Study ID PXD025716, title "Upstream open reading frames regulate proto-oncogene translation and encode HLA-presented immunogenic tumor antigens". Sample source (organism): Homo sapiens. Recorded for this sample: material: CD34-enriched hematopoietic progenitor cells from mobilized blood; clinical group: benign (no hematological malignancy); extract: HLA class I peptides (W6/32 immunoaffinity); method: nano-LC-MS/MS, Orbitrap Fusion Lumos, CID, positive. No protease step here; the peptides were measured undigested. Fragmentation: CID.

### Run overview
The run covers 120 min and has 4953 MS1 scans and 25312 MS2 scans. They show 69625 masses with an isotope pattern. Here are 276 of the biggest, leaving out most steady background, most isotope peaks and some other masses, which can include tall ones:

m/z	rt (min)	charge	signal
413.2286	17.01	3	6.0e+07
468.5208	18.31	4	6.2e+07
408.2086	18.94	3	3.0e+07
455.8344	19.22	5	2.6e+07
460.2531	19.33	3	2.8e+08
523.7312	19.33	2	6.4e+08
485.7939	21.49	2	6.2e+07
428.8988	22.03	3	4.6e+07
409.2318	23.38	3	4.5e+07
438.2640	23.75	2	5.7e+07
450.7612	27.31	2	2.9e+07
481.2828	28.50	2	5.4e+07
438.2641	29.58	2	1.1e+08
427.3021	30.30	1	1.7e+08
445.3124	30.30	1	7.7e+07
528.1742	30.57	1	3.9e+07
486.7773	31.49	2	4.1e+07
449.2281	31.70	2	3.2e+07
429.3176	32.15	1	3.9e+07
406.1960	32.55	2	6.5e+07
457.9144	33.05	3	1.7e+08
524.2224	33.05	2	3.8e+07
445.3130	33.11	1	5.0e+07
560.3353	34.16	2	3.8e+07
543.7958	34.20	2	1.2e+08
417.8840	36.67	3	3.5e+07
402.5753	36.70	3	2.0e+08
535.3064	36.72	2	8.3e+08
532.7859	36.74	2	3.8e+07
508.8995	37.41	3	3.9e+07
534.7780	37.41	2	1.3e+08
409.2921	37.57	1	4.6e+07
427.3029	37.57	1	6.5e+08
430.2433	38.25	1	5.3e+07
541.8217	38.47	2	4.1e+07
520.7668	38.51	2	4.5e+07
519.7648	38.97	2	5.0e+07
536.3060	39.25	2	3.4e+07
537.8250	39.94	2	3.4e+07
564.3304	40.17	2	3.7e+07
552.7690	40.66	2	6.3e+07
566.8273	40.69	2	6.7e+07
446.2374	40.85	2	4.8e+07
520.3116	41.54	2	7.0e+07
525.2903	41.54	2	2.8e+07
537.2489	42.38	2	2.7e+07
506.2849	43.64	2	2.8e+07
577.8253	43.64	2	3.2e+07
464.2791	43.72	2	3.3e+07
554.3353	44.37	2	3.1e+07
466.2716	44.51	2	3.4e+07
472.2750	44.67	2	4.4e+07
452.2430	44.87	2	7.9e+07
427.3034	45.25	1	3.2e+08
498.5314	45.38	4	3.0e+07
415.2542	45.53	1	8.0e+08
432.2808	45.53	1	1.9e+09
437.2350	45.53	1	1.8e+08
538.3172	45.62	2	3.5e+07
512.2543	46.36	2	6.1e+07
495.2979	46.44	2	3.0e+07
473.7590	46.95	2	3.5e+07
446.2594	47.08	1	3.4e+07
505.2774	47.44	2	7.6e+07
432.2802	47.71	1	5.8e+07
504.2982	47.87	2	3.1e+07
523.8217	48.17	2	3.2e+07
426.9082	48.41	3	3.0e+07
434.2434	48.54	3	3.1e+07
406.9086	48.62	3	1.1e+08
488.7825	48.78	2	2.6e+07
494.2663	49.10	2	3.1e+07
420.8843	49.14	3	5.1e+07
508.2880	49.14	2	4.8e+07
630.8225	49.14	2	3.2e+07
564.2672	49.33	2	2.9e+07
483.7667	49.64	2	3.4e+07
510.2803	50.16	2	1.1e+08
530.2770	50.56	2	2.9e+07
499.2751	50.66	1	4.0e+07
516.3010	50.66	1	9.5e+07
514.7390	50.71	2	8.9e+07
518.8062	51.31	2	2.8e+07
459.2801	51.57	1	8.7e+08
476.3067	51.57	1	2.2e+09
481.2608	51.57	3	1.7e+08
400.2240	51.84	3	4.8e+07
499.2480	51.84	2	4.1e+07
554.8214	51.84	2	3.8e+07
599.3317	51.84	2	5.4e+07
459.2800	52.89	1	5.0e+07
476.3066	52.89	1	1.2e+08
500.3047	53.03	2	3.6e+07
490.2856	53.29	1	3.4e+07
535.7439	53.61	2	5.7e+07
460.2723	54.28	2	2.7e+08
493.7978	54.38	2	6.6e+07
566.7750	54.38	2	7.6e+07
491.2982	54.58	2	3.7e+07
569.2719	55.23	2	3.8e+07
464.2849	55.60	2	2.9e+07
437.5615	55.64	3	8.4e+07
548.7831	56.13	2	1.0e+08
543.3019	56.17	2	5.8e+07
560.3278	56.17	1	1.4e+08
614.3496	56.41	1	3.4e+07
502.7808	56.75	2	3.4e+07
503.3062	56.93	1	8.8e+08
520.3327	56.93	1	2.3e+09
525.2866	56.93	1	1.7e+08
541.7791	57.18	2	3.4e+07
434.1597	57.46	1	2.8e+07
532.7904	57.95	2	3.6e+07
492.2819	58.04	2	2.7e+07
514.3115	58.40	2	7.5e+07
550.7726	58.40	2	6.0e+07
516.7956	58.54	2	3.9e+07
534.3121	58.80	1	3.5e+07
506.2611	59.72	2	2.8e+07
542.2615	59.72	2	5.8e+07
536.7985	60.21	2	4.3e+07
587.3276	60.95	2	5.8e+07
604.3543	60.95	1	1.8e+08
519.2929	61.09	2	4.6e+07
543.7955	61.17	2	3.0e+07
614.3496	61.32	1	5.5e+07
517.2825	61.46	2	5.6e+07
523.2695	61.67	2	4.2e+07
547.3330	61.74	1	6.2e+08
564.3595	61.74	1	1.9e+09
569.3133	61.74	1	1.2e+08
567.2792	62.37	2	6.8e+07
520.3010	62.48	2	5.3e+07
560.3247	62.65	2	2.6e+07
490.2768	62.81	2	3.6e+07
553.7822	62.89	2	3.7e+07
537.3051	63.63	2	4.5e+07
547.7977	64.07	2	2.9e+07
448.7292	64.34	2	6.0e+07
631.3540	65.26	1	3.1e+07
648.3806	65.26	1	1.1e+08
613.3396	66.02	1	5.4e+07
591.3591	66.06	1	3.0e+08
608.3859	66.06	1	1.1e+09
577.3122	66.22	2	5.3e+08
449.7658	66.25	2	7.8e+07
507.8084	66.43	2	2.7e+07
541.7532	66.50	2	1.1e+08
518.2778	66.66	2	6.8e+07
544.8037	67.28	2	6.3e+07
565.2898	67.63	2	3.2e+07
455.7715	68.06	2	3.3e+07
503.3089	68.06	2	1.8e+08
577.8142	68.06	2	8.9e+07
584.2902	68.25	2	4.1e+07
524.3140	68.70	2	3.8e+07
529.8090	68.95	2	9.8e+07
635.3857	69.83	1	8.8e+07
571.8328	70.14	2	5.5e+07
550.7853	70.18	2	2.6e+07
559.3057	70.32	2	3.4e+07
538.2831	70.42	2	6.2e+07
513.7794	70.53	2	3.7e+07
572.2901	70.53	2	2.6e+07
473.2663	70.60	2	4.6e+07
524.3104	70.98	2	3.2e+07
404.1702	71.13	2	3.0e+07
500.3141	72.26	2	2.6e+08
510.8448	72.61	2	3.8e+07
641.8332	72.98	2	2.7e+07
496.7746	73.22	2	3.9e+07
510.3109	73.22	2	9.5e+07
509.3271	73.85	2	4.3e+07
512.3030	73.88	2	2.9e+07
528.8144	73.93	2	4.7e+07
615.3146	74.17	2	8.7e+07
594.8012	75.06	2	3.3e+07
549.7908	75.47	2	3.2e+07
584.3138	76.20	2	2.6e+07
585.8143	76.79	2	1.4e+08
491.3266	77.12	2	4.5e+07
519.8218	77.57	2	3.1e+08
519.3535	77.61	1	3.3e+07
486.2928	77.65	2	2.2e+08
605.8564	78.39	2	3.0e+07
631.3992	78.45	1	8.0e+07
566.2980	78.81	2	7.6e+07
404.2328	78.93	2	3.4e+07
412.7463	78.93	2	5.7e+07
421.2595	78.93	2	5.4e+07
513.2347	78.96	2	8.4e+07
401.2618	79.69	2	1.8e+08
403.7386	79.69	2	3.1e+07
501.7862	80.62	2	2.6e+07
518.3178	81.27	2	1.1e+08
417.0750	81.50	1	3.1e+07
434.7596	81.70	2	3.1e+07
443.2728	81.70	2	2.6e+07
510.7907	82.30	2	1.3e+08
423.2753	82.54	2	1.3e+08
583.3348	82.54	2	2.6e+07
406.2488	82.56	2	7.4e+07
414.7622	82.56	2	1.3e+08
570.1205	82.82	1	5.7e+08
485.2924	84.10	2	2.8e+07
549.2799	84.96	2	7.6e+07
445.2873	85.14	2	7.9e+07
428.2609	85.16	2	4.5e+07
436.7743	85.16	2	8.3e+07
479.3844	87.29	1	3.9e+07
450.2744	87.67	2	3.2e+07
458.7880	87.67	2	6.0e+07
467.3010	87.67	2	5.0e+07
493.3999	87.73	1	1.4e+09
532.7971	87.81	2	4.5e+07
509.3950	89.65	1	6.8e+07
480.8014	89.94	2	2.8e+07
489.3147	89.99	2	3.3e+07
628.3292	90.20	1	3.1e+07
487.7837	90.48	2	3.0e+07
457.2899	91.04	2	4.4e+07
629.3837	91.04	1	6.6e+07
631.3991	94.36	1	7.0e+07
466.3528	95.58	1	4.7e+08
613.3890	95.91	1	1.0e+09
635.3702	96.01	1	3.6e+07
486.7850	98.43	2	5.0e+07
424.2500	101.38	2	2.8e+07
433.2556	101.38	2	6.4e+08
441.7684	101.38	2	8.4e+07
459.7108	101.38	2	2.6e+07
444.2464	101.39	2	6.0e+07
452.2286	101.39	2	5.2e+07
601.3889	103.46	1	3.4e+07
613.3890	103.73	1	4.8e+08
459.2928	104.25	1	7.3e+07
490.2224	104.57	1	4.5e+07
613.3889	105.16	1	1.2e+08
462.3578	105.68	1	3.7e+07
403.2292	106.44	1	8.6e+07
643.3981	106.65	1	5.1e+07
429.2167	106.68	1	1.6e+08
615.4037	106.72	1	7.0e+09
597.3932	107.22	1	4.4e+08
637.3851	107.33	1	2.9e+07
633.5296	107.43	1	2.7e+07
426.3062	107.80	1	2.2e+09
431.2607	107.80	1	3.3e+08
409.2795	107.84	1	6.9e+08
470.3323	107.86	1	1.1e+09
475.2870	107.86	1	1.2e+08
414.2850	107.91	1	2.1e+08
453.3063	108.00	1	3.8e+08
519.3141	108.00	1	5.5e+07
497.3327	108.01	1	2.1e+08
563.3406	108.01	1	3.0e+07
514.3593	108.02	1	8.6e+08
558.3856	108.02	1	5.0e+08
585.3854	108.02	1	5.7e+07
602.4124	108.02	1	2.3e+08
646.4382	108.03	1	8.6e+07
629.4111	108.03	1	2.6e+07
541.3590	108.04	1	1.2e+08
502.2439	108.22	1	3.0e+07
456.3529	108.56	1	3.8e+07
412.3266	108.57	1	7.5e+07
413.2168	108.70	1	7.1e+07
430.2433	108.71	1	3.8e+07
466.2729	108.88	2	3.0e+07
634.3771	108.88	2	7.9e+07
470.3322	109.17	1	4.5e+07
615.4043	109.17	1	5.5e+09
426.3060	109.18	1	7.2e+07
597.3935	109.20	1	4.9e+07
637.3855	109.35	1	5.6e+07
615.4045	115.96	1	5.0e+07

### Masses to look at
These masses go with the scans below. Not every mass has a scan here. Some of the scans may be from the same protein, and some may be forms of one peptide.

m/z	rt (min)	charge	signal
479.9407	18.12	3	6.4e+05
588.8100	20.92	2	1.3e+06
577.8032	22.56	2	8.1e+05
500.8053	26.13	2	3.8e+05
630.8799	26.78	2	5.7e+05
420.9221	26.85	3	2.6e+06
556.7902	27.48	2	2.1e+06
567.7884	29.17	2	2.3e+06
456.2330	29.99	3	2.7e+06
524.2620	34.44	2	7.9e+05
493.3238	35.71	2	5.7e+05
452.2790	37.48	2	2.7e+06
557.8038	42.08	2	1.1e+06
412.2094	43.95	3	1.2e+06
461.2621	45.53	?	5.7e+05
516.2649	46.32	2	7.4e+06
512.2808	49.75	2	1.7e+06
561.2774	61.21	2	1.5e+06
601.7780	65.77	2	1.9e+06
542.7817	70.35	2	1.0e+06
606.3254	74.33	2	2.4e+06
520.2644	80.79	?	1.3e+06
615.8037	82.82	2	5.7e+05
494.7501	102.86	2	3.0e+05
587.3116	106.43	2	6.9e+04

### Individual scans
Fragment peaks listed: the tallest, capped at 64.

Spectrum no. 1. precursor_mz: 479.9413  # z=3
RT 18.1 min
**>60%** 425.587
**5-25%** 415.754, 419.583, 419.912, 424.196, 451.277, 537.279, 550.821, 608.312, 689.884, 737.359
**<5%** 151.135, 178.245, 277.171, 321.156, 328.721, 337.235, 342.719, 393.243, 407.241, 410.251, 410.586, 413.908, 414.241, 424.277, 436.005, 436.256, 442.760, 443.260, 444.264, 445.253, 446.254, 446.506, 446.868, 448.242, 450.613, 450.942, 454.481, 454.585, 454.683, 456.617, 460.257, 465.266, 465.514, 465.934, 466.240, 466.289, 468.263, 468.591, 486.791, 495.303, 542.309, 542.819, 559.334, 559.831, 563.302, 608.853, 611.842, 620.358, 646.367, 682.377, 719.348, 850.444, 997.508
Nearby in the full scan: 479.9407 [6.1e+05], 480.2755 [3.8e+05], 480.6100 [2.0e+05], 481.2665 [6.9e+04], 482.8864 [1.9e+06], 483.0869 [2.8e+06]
Annotated peaks: y3 +QRY = 466.240; y4 +A = 537.279; y5 +A = 608.312; y6 +E = 737.359; y7 +I = 850.444; y8 +F = 997.508; y9++ +K = 563.302; b6++ = 415.754; b7++ +A = 451.277; b8++ +A = 486.791; b9++ +Q = 550.821; y2-NH3 = 321.156; y6-H2O = 719.348; b3-NH3 = 424.277; b5-NH3++ = 342.719; b6-NH3++ = 407.241; b7-NH3++ = 442.760; b9-NH3++ = 542.309; b10-NH3++ = 620.358; b7-NH3++ iso1 = 443.260
Matches: {"RRKFIEAAQRY": "99%"}

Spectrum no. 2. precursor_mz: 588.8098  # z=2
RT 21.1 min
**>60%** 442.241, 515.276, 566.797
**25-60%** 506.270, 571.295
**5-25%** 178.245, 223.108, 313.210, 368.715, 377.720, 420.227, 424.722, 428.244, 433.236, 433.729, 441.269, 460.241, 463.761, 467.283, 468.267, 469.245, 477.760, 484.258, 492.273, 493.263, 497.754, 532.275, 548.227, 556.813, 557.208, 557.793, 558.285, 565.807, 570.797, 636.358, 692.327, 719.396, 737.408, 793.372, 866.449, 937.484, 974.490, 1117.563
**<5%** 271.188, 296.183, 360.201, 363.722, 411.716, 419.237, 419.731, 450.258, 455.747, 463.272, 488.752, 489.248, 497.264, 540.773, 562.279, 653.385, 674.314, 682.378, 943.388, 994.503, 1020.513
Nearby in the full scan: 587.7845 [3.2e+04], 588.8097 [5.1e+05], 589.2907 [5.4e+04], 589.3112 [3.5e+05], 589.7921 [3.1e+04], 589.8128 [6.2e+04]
Annotated peaks: y2 +GF = 223.108; y7 = 692.327; y8 +T = 793.372; y10 +RA = 1020.513; b2 +RR = 313.210; b6 = 653.385; b7++ +T = 377.720; b8++ +E = 442.241; b9++ +A = 477.760; b10++ +G = 506.270; y7-H2O = 674.314; b2-NH3 = 296.183; b4-H2O = 467.283; b4-NH3 = 468.267; b6-NH3 = 636.358; b7-NH3 = 737.408; b7-H2O++ = 368.715; b8-NH3 = 866.449; b8-H2O++ = 433.236; b8-NH3++ = 433.729; b9-NH3 = 937.484; b9-NH3++ = 469.245; b10-NH3 = 994.503; b10-H2O++ = 497.264; b10-NH3++ = 497.754
Matches: {"RRATPATEAGF": "99%"}

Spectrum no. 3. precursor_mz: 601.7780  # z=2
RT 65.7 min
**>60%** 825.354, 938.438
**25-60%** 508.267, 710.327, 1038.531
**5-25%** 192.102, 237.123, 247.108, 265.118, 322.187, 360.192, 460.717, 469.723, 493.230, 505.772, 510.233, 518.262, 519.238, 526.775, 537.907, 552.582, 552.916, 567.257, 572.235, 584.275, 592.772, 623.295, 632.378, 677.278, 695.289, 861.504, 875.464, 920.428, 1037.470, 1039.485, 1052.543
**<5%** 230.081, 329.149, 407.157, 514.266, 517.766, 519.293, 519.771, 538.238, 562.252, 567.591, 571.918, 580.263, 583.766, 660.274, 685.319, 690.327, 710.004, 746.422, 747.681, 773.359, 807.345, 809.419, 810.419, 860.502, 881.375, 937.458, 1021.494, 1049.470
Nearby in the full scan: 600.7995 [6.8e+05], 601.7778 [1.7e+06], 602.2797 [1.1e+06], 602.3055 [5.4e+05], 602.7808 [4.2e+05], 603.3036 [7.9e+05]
Annotated peaks: y2 +RF = 322.187; y3 +W = 508.267; y4 +D = 623.295; y5 +S = 710.327; y6 +D = 825.354; y7 +I = 938.438; y7++ = 469.723; y8 +T = 1039.485; b2 +YT = 265.118; b4 +ID = 493.230; b5 +S = 580.263; b6 +D = 695.289; b7 +W = 881.375; b8 +R = 1037.470; b8++ = 519.238; y6-H2O = 807.345; y7-H2O = 920.428; y7-H2O++ = 460.717; b2-H2O = 247.108; b3-H2O = 360.192; b5-H2O = 562.252; b6-H2O = 677.278; b8-H2O++ = 510.233; a2 = 237.123; precursor-H2O++ = 592.772
Matches: {"YTIDSDWRF": "99%"}

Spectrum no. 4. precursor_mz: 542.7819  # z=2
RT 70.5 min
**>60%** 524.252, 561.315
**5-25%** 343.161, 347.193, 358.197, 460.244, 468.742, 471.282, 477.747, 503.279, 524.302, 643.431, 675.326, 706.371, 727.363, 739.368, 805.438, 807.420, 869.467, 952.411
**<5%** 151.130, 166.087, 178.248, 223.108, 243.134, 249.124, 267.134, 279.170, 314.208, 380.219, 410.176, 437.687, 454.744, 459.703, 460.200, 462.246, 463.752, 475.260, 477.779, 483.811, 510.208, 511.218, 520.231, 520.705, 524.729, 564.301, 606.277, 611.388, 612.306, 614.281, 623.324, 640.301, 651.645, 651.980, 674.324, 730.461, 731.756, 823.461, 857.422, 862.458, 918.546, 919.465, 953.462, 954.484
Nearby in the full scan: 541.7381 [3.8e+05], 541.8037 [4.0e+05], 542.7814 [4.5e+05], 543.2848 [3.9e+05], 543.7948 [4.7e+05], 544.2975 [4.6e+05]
Annotated peaks: y1 +F = 166.087; y2 +G = 223.108; y5 +PFG = 524.252; y6 +V = 623.324; b4 = 462.246; b5 +V = 561.315; b7 +PF = 805.438; b8 +G = 862.458; b9++ +G = 460.244
Matches: {"SRFAVPFGGF": "99%"}

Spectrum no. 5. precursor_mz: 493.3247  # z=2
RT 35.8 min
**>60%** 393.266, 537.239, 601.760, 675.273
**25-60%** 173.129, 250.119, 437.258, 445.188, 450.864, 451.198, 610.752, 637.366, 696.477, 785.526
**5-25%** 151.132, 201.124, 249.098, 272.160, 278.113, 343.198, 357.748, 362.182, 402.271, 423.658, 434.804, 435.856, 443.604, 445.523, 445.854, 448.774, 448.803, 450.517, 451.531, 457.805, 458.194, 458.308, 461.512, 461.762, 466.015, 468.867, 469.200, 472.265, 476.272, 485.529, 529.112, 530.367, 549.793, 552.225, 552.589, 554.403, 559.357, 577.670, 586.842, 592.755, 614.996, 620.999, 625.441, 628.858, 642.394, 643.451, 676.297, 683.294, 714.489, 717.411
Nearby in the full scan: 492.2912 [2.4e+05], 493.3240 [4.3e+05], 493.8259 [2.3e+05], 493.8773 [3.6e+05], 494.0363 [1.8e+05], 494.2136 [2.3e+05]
Annotated peaks: y4 = 402.271; y5 +K = 530.367; y6 +L = 643.451; y7 +A = 714.489; y7++ = 357.748; y8 +A = 785.526; y8++ = 393.266; b2 +SL = 201.124; b3 +A = 272.160; b4 +A = 343.198; b9++ = 448.803; a2 = 173.129
Matches: {"SLAALKKALA": "99%"}

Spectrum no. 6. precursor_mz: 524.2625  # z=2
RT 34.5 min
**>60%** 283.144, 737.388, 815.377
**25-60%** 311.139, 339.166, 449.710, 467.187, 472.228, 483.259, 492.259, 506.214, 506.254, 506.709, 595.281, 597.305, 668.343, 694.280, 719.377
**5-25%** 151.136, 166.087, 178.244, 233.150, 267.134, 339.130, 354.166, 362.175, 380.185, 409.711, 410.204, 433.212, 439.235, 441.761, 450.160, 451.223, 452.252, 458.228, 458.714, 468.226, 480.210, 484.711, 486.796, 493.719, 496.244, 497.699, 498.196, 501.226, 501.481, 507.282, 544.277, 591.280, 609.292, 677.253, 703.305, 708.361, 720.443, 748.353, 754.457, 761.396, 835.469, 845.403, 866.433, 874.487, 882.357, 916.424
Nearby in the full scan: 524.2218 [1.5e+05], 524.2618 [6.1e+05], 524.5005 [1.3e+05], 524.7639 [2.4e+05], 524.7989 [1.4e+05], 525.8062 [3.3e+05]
Annotated peaks: y2 +TL = 233.150; y3 +M(ox) = 380.185; y4 +A = 451.223; y6 +SA = 609.292; y7 +K = 737.388; b2 +YF = 311.139; b3 +K = 439.235; b5 +SA = 597.305; b6 +A = 668.343; b7 +M(ox) = 815.377; b8 +T = 916.424; b8++ = 458.714; y3-H2O = 362.175; y4-H2O = 433.212; y6-H2O = 591.280; y7-H2O = 719.377; b8-H2O++ = 449.710; a2 = 283.144
Matches: {"YFKSAAM(ox)TL": "99%"}

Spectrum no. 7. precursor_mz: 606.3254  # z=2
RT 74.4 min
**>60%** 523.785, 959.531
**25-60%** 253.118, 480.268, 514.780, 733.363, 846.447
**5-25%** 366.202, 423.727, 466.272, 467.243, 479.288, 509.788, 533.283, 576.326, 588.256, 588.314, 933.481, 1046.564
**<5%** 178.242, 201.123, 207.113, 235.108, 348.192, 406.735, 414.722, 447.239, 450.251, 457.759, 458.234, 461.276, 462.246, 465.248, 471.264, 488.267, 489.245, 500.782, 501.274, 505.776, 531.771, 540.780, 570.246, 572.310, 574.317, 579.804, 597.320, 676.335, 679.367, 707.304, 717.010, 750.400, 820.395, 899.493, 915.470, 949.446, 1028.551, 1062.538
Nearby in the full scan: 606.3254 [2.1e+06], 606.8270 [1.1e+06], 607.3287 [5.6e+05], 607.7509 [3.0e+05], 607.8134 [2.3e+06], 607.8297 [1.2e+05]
Annotated peaks: y2 +SF = 253.118; y3 +L = 366.202; y4 +L = 479.288; y6 +AE = 679.367; y7 +A = 750.400; b4 = 462.246; b5 +A = 533.283; b7 +AE = 733.363; b8 +L = 846.447; b8++ = 423.727; b9 +L = 959.531; b9++ = 480.268; b10 +S = 1046.564; b10++ = 523.785; y2-H2O = 235.108; y3-H2O = 348.192; y4-H2O = 461.276; b8-H2O++ = 414.722; b9-H2O++ = 471.264; b10-H2O = 1028.551; b10-H2O++ = 514.780; precursor-H2O++ = 597.320; int. LS = 201.123
Matches: {"GRFTAAELLSF": "99%"}

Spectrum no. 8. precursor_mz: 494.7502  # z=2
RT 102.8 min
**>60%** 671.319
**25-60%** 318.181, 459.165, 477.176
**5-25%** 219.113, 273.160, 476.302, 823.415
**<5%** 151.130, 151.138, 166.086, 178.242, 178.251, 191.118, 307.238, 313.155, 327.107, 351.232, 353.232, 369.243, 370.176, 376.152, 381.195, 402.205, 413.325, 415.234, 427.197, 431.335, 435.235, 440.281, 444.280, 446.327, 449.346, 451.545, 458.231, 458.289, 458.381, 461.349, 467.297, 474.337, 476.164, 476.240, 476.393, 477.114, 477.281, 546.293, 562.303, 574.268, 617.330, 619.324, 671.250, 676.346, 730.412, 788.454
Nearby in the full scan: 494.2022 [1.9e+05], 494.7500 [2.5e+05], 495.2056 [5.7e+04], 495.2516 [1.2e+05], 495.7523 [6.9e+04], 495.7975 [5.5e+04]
Annotated peaks: y1 +F = 166.086; y2 +F = 313.155; y3 +G = 370.176; y4 +G = 427.197; y5 +F = 574.268; y6 +P = 671.319; b2 +FA = 219.113; b3 +V = 318.181; b4 +P = 415.234; b5 +F = 562.303; b6 +G = 619.324; b7 +G = 676.346; b8 +F = 823.415; a2 = 191.118
Matches: {"FAVPFGGFF": "99%"}

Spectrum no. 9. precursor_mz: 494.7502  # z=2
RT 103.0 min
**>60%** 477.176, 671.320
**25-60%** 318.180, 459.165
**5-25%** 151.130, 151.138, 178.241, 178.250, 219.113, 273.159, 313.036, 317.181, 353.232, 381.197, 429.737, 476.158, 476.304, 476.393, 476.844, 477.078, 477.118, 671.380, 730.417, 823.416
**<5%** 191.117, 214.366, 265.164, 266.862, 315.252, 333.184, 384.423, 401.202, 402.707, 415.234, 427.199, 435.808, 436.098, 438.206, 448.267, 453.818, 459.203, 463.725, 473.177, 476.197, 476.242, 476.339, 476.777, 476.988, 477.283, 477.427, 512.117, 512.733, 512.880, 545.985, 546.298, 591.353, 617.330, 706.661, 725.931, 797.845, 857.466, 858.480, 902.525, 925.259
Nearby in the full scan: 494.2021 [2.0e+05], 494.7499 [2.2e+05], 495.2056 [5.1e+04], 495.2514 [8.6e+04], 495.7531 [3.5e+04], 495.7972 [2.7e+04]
Same precursor as scan 8 and at about the same time. Shared peaks include scan 8's b2, b3, b4, b8, y4 and y6.
Annotated peaks: y4 = 427.199; y6 +PF = 671.320; b2 +FA = 219.113; b3 +V = 318.180; b4 +P = 415.234; b8 = 823.416; a2 = 191.117
Matches: {"FAVPFGGFF": "95%"}

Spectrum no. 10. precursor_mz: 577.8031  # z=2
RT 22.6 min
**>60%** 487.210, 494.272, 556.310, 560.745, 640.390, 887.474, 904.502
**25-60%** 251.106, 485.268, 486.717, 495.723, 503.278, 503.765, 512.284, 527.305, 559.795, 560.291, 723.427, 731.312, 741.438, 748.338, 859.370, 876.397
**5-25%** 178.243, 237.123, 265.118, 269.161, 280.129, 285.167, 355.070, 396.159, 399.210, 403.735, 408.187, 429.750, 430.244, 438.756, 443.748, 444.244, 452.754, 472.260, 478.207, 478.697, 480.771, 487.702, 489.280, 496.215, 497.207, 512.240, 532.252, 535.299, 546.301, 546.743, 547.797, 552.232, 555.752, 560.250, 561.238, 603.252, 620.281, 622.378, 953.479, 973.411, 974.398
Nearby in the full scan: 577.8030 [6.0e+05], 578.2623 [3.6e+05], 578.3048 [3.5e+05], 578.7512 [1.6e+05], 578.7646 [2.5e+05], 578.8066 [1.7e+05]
Annotated peaks: y2 +TM = 251.106; b2 +RQ = 285.167; b3 +N = 399.210; b4 +K = 527.305; b5 +L = 640.390; b6 +T = 741.438; b7 +Y = 904.502; b7++ = 452.754; b8++ +T = 503.278; y3-H2O = 396.159; y4-H2O = 497.207; b5-H2O = 622.378; b6-H2O = 723.427; b7-NH3 = 887.474; b7-H2O++ = 443.748; b7-NH3++ = 444.244; b8-H2O++ = 494.272
Matches: {"RQNKLTYTM": "99%"}
Probable co-eluting peptide: QRDGYQQNF/2 at m/z 578.26, with y2 = 280.129; y3 = 408.187; b5 = 620.281; b6 = 748.338; b7 = 876.397

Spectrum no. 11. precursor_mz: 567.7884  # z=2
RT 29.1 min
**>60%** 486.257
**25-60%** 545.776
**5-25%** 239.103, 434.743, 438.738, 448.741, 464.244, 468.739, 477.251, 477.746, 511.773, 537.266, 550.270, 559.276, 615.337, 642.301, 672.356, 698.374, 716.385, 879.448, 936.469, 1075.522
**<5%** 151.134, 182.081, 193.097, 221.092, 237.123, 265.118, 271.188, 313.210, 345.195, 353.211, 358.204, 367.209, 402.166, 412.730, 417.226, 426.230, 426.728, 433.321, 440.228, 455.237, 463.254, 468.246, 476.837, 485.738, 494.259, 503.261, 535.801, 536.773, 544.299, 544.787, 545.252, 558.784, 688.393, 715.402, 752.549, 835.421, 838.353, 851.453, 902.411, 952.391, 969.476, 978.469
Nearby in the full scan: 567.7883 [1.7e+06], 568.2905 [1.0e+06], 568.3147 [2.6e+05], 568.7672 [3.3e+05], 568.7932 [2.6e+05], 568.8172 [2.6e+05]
Annotated peaks: y1 +Y = 182.081; y2 +G = 239.103; y3 +Y = 402.166; y8 = 978.469; b2 +RR = 313.210; b6++ = 367.209; b7++ +Y = 448.741; b8++ +G = 477.251; y2-H2O = 221.092; b4-NH3 = 544.299; b5-NH3 = 615.337; b6-H2O = 715.402; b6-NH3 = 716.385; b6-H2O++ = 358.204; b7-NH3 = 879.448; b7-NH3++ = 440.228; b8-NH3 = 936.469; b8-H2O++ = 468.246; b8-NH3++ = 468.739; precursor-H2O++ = 558.784; precursor-NH3++ = 559.276
Matches: {"RRTFATYGY": "99%"}

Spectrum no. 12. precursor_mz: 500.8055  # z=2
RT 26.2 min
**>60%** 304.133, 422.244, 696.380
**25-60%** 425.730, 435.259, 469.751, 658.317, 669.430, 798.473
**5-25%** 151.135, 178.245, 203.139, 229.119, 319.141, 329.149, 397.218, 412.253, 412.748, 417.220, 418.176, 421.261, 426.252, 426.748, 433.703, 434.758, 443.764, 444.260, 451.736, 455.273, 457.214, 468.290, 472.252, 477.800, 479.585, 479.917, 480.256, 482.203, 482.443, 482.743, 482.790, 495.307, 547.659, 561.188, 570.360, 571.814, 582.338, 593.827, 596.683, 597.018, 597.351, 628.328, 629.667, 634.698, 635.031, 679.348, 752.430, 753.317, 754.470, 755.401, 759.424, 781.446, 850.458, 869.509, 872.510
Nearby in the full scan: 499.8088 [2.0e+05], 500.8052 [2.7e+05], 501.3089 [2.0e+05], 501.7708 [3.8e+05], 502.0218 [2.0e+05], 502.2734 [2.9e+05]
Annotated peaks: y2 +AI = 203.139; y7 = 759.424; y8 +L = 872.510; b5 = 570.360; b6 +V = 669.430; b7 +E = 798.473; b8 +A = 869.509; b8++ = 435.259; b7-NH3 = 781.446; b8-H2O++ = 426.252; b8-NH3++ = 426.748
Matches: {"KLKEAVEAI": "80%", "KLLKDAEAL": "20%"}
Probable co-eluting peptide: GRAPISNPGM/2 at m/z 500.26, with y3 = 304.133; y4 = 418.176; b5 = 495.307; b6 = 582.338; b7 = 696.380; b9 = 850.458

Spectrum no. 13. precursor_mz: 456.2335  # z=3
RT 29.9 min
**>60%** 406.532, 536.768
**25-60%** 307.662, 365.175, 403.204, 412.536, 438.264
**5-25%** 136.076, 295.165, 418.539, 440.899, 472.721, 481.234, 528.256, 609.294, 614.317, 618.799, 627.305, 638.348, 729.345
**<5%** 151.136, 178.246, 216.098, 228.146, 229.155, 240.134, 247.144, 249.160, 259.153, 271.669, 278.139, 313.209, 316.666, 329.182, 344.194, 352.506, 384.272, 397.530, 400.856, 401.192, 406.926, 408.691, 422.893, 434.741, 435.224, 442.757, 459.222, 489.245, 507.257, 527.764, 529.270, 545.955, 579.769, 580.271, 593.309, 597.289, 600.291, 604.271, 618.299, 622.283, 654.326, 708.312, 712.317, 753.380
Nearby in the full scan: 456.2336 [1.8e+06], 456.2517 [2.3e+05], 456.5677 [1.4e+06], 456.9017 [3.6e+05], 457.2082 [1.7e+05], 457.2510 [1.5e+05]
Annotated peaks: y2 +YL = 295.165; y5 +SQK = 638.348; y6 +D = 753.380; b2 +RR = 313.209; b4 +WD = 614.317; b4++ = 307.662; b5 +D = 729.345; b5++ = 365.175; b6++ +S = 408.691; b7++ +Q = 472.721; b8++ +K = 536.768; b9++ +Y = 618.299; b4-NH3 = 597.289; b5-NH3 = 712.317; b8-H2O++ = 527.764; b8-NH3++ = 528.256; b9-H2O++ = 609.294; int. SQ = 216.098; int. SQK = 344.194; int. DSQK = 459.222; int. SQKY = 507.257; imm. Y = 136.076; b9++ iso1 = 618.799
Matches: {"RRWDDSQKYL": "99%"}

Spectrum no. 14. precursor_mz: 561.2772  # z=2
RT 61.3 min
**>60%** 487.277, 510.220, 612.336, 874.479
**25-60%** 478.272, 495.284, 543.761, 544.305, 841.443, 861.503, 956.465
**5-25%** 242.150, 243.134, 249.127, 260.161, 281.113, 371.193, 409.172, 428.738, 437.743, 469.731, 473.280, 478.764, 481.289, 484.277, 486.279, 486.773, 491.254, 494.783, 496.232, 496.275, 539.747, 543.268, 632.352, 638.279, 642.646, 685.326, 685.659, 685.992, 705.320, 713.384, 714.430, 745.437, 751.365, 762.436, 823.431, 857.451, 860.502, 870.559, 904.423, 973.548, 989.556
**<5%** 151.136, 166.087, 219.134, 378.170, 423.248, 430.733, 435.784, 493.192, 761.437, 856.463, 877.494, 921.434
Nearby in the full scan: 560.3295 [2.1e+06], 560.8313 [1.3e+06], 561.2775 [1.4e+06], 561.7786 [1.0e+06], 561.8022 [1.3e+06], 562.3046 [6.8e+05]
Annotated peaks: y1 +F = 166.087; y2 +D = 281.113; y3 +Q = 409.172; y4 +T = 510.220; y5 +Q = 638.279; y6 +L = 751.365; b3 +QEL = 371.193; b4 +L = 484.277; b5 +Q = 612.336; b6 +T = 713.384; b7 +Q = 841.443; b8 +D = 956.465; y4-NH3 = 493.192; b7-H2O = 823.431
Matches: {"QELLQTQDF": "99%"}

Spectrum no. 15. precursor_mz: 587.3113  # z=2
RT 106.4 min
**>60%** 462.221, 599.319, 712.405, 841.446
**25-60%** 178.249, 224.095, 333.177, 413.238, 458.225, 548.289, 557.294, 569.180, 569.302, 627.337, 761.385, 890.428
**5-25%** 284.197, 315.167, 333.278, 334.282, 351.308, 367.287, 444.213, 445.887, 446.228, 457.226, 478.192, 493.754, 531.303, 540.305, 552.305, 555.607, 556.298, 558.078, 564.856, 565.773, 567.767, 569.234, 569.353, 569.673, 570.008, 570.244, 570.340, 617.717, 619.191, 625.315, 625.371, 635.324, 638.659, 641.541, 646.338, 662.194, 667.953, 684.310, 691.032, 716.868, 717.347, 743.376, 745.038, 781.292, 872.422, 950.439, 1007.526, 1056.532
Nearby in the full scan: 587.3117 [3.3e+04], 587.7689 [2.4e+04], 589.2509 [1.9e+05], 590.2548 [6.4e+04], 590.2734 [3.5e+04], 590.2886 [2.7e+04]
Annotated peaks: y3 +NTV = 333.177; y4 +E = 462.221; y6 +WL = 761.385; y7 +E = 890.428; b3 +GLI = 284.197; b4 +E = 413.238; b5 +W = 599.319; b6 +L = 712.405; b7 +E = 841.446; b9 +NT = 1056.532; y3-H2O = 315.167; y4-H2O = 444.213; y5-H2O = 557.294; y6-H2O = 743.376; y7-H2O = 872.422; int. LENT = 458.225
Matches: {"GLIEWLENTV": "99%"}

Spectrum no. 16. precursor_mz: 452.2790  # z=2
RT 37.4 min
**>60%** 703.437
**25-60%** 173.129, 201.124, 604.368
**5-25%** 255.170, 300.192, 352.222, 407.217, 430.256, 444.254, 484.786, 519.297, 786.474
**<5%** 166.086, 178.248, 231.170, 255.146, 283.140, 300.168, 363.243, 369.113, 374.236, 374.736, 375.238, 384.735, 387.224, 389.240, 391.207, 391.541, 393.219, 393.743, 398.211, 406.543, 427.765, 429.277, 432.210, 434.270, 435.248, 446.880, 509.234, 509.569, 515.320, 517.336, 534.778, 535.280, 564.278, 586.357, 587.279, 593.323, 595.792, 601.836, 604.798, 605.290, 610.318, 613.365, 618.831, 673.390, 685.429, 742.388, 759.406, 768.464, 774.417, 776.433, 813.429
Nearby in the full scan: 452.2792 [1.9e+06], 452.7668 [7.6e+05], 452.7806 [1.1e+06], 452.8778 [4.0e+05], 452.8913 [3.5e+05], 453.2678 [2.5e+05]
Annotated peaks: y2 +LV = 231.170; y4 +GT = 389.240; y5 +K = 517.336; y6 +S = 604.368; y7 +V = 703.437; y7++ = 352.222; b2 +SL = 201.124; b3 +V = 300.192; b4 +S = 387.224; b5 +K = 515.320; b7 +GT = 673.390; b8 +L = 786.474; b8++ = 393.743; y6-H2O = 586.357; y7-H2O = 685.429; b8-H2O = 768.464; b8-H2O++ = 384.735; a2 = 173.129
Matches: {"SLVSKGTLV": "99%"}

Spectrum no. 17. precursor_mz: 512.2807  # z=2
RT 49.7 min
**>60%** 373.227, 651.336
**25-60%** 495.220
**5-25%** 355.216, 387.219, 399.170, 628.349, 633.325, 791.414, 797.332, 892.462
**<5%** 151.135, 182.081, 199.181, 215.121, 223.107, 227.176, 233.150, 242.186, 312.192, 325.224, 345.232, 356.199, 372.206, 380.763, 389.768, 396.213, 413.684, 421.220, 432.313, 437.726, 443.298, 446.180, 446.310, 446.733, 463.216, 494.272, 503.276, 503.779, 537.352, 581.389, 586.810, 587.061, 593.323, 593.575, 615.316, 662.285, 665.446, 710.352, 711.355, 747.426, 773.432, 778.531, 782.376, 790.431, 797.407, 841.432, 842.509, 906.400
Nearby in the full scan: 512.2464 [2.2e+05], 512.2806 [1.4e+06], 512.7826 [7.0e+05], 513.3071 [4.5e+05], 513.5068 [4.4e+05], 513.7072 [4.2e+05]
Annotated peaks: y2 +TL = 233.150; y3 +Y = 396.213; y6 +PGT = 651.336; y7 +M = 782.376; b2 +KL = 242.186; b3 +M = 373.227; b6 +PGT = 628.349; b7 +Y = 791.414; b8 +T = 892.462; b8++ = 446.733; y6-H2O = 633.325; b3-H2O = 355.216; b3-NH3 = 356.199; b8-H2O++ = 437.726; a3 = 345.232; precursor-H2O++ = 503.276
Matches: {"KLMPGTYTL": "99%"}

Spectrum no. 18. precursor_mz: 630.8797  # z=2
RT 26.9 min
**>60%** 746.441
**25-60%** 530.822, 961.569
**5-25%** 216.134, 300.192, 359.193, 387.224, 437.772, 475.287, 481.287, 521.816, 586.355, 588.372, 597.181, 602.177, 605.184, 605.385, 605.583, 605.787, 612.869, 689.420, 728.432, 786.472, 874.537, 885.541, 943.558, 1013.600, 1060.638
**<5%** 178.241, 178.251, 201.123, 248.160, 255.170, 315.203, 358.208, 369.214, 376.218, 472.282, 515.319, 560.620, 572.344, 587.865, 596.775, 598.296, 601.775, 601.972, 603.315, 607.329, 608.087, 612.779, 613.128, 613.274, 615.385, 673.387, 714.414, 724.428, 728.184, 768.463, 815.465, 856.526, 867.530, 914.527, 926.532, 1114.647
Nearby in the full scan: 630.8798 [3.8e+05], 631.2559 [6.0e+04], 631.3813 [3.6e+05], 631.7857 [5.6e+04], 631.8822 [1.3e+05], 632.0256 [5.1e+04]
Relative to scan 16, the neutral mass is about 357.20 Da heavier. The peaks in common include scan 16's b2, b3, b4, b5, b7 and b8. Moved by the same mass: scan 16's y2 to 588.372 (y5 here), y4 to 746.441 (y7 here), y5 to 874.537 (y8 here), y6 to 961.569 (y9 here), y7 to 1060.638 (y10 here).
Annotated peaks: y2 +TK = 248.160; y3 +Q = 376.218; y4 +V = 475.287; y5 +L = 588.372; y6 +T = 689.420; y7 +G = 746.441; y8 +K = 874.537; y8++ = 437.772; y9 +S = 961.569; y9++ = 481.287; y10 +V = 1060.638; y10++ = 530.822; b2 +SL = 201.123; b3 +V = 300.192; b4 +S = 387.224; b5 +K = 515.319; b6 +G = 572.344; b7 +T = 673.387; b8 +L = 786.472; b9 +V = 885.541; b10 +Q = 1013.600; b11 +T = 1114.647; y3-H2O = 358.208; y3-NH3 = 359.193; y7-H2O = 728.432; y8-H2O = 856.526; y9-H2O = 943.558; y9-H2O++ = 472.282; y10-H2O++ = 521.816; b4-H2O = 369.214; b8-H2O = 768.463; b9-H2O = 867.530; int. SK = 216.134; int. VSK = 315.203
Matches: {"SLVSKGTLVQTK": "99%"}

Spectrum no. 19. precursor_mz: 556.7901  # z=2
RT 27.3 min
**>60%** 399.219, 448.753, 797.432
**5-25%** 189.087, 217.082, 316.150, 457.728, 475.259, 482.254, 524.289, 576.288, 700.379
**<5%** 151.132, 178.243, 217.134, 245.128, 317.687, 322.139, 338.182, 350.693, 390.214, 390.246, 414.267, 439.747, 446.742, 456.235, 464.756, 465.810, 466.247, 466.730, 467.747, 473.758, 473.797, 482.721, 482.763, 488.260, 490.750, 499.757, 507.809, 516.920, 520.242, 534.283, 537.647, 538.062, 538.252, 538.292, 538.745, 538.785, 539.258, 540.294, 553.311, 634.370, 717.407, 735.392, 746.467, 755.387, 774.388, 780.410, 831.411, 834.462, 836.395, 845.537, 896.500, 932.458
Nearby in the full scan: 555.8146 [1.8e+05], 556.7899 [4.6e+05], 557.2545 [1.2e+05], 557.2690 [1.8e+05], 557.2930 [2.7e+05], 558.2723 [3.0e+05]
Annotated peaks: y2 +RY = 338.182; y4 +SK = 553.311; y5 +F = 700.379; y5++ = 350.693; y6 +P = 797.432; y6++ = 399.219; y7 +V = 896.500; y7++ = 448.753; b2 +SE = 217.082; b3 +V = 316.150; y6-NH3 = 780.410; y6-H2O++ = 390.214; y7-H2O++ = 439.747; a2 = 189.087; int. PF-CO = 217.134; int. PF = 245.128
Matches: {"SEVPFSKRY": "99%"}

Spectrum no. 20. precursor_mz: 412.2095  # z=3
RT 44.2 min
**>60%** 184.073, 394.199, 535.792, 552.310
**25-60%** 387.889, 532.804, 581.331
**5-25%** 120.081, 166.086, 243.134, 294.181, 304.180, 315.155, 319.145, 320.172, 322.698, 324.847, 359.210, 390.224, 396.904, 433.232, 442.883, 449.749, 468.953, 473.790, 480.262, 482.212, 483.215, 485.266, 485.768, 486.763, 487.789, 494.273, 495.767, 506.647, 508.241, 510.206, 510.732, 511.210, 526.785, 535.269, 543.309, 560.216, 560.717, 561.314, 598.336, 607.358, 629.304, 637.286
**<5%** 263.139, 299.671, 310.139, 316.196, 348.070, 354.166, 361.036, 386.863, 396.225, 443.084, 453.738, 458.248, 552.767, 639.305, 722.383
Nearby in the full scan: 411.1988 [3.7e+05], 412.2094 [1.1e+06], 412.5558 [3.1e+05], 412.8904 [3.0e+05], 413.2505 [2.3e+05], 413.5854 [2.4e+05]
Annotated peaks: y1 +F = 166.086; y4 +LRY = 598.336; y4++ = 299.671; b4 = 508.241; b5 +E = 637.286; b5++ = 319.145; b7++ +LR = 453.738; b8++ +Y = 535.269; b5-H2O++ = 310.139; imm. F = 120.081
Matches: {"KESYELRYF": "90%"}
Probable co-eluting peptide: RYPPDIRATF/3 at m/z 412.56, with b2 = 320.172; y4 = 494.273; y5 = 607.358; b5 = 629.304; y6 = 722.383

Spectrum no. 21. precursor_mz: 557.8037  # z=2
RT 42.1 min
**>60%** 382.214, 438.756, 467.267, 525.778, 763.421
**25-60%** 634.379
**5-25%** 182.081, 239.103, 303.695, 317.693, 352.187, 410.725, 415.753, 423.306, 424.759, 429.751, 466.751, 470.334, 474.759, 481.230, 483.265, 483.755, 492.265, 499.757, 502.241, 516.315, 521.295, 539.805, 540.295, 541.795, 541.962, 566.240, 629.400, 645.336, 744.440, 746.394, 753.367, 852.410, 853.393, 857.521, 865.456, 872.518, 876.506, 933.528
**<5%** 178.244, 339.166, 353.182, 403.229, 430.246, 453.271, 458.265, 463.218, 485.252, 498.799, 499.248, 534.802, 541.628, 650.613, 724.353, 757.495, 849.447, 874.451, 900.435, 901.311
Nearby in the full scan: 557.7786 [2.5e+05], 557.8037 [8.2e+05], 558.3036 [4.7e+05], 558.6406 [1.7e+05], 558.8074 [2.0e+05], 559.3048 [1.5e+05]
Annotated peaks: y1 +Y = 182.081; y2 +G = 239.103; y3 +I = 352.187; y4 +E = 481.230; b4 = 521.295; b5 +I = 634.379; b5++ = 317.693; b6 +E = 763.421; b6++ = 382.214; b7 +I = 876.506; b7++ = 438.756; b8 +G = 933.528; b8++ = 467.267; y4-H2O = 463.218; b6-NH3 = 746.394; b7-H2O++ = 429.751; b7-NH3++ = 430.246; b8-H2O++ = 458.265
Matches: {"HRNLIEIGY": "99%"}

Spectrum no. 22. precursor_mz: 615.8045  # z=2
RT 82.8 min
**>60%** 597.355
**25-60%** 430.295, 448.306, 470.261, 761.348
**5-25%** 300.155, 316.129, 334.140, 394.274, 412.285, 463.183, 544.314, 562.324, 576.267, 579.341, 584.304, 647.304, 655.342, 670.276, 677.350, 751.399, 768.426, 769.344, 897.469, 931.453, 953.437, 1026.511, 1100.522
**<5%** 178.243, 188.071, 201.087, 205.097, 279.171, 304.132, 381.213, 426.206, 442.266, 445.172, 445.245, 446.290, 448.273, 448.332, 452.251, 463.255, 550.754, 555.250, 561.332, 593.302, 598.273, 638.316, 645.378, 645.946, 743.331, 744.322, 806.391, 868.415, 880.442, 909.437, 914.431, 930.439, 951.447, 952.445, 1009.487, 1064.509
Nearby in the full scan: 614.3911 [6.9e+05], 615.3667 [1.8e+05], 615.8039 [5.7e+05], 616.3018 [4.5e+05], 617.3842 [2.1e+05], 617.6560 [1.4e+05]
Annotated peaks: y1 +W = 205.097; y2 +E = 334.140; y3 +E = 463.183; y4 +L = 576.267; y5 +A = 647.304; y6 +N = 761.348; y8 +GL = 931.453; b2 +AE = 201.087; b3 +V = 300.155; b5 +GL = 470.261; b6 +N = 584.304; b7 +A = 655.342; b8 +L = 768.426; b9 +E = 897.469; b10 +E = 1026.511; y2-H2O = 316.129; y3-H2O = 445.172; y6-H2O = 743.331; y6-NH3 = 744.322; y8-NH3 = 914.431; b5-H2O = 452.251; b7-NH3 = 638.316; b8-NH3 = 751.399; b9-NH3 = 880.442; b10-NH3 = 1009.487; a5 = 442.266
Matches: {"AEVGLNALEEW": "99%"}

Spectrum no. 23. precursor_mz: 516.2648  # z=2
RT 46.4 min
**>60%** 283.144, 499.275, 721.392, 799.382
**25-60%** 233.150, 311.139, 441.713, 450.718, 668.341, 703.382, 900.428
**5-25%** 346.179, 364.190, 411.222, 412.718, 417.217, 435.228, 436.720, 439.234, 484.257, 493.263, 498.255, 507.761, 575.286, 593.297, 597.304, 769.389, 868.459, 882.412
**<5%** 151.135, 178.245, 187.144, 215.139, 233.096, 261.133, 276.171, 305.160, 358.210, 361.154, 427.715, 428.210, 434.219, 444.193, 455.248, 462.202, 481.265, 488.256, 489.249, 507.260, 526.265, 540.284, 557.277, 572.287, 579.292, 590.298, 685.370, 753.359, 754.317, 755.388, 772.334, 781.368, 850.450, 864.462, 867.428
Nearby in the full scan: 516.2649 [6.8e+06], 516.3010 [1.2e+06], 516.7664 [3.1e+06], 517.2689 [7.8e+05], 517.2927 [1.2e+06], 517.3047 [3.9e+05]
Relative to scan 6, the neutral mass is about 16.00 Da lighter. Recurring here: scan 6's b2, b3, b5, b6 and y2. Shifted by that mass, divided by the ion's charge: that scan's b7 to 799.382, b8 to 900.428, b8++ to 450.718, y3 to 364.190, y4 to 435.228.
Annotated peaks: y2 +TL = 233.150; y3 +M = 364.190; y4 +A = 435.228; y6 +SA = 593.297; y7 +K = 721.392; y8 +F = 868.459; b2 +YF = 311.139; b3 +K = 439.234; b4 +S = 526.265; b5 +A = 597.304; b6 +A = 668.341; b7 +M = 799.382; b8 +T = 900.428; b8++ = 450.718; y2-H2O = 215.139; y3-H2O = 346.179; y4-H2O = 417.217; y5-H2O = 488.256; y6-H2O = 575.286; y7-H2O = 703.382; y8-H2O = 850.450; b5-H2O = 579.292; b7-H2O = 781.368; b8-H2O = 882.412; b8-H2O++ = 441.713; a2 = 283.144; precursor-H2O++ = 507.260; int. MT = 233.096; int. FK = 276.171; int. KSAA = 358.210; int. SAAM = 361.154
Matches: {"YFKSAAMTL": "99%"}

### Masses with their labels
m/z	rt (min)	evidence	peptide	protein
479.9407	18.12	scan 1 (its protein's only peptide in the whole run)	RRKFIEAAQRY	COPS4 (rests on one peptide)
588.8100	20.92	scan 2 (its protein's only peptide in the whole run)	RRATPATEAGF	SREBF2 (rests on one peptide)
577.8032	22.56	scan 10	RQNKLTYTM	SNRNP40
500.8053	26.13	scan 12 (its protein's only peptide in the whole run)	KLKEAVEAI (uncertain)	CUL4B, if the peptide is right (rests on one peptide)
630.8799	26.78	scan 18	SLVSKGTLVQTK	H1-3 (or a close relative)
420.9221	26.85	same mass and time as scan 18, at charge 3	SLVSKGTLVQTK	H1-3 (or a close relative)
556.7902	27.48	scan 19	SEVPFSKRY	RPL22
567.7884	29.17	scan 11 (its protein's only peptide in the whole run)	RRTFATYGY	CDC40 (rests on one peptide)
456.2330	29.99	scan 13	RRWDDSQKYL	CDC37
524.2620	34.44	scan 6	YFKSAAM(ox)TL	BCLAF1
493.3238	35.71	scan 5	SLAALKKALA	H1-3 (or a close relative)
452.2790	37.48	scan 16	SLVSKGTLV	H1-3 (or a close relative)
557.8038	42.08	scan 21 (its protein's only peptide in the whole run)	HRNLIEIGY	GTF2H3 (rests on one peptide)
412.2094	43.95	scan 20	KESYELRYF	RPL22
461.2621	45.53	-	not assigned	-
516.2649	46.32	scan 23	YFKSAAMTL	BCLAF1
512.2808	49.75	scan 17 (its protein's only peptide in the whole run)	KLMPGTYTL	FBN2 (rests on one peptide)
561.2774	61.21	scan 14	QELLQTQDF	EHD1
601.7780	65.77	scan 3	YTIDSDWRF	PRKDC
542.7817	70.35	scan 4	SRFAVPFGGF	MPEG1
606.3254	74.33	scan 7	GRFTAAELLSF	SPPL3
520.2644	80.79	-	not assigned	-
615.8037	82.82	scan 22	AEVGLNALEEW	PRKDC
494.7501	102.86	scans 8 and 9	FAVPFGGFF	MPEG1
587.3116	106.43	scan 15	GLIEWLENTV	PRKDC

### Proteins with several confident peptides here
- Scans 3, 15 and 22: 3 peptides of DNA-dependent protein kinase catalytic subunit (PRKDC, P78527). These scans cover residues 766-776, 2589-2597 and 3801-3810 of its 4128 residues.
- Scans 4, 8 and 9: 2 peptides of Macrophage-expressed gene 1 protein (MPEG1, Q2M385). These scans cover residues 522-532 of its 716 residues.
- Scans 5, 16 and 18: 3 peptides of Histone H1.3 (H1-3, P16402). These scans cover residues 59-68 and 87-98 of its 221 residues. Each could also come from a close relative.
- Scans 19 and 20: 2 peptides of Large ribosomal subunit protein eL22 (RPL22, P35268). These scans cover residues 74-82 and 107-115 of its 128 residues.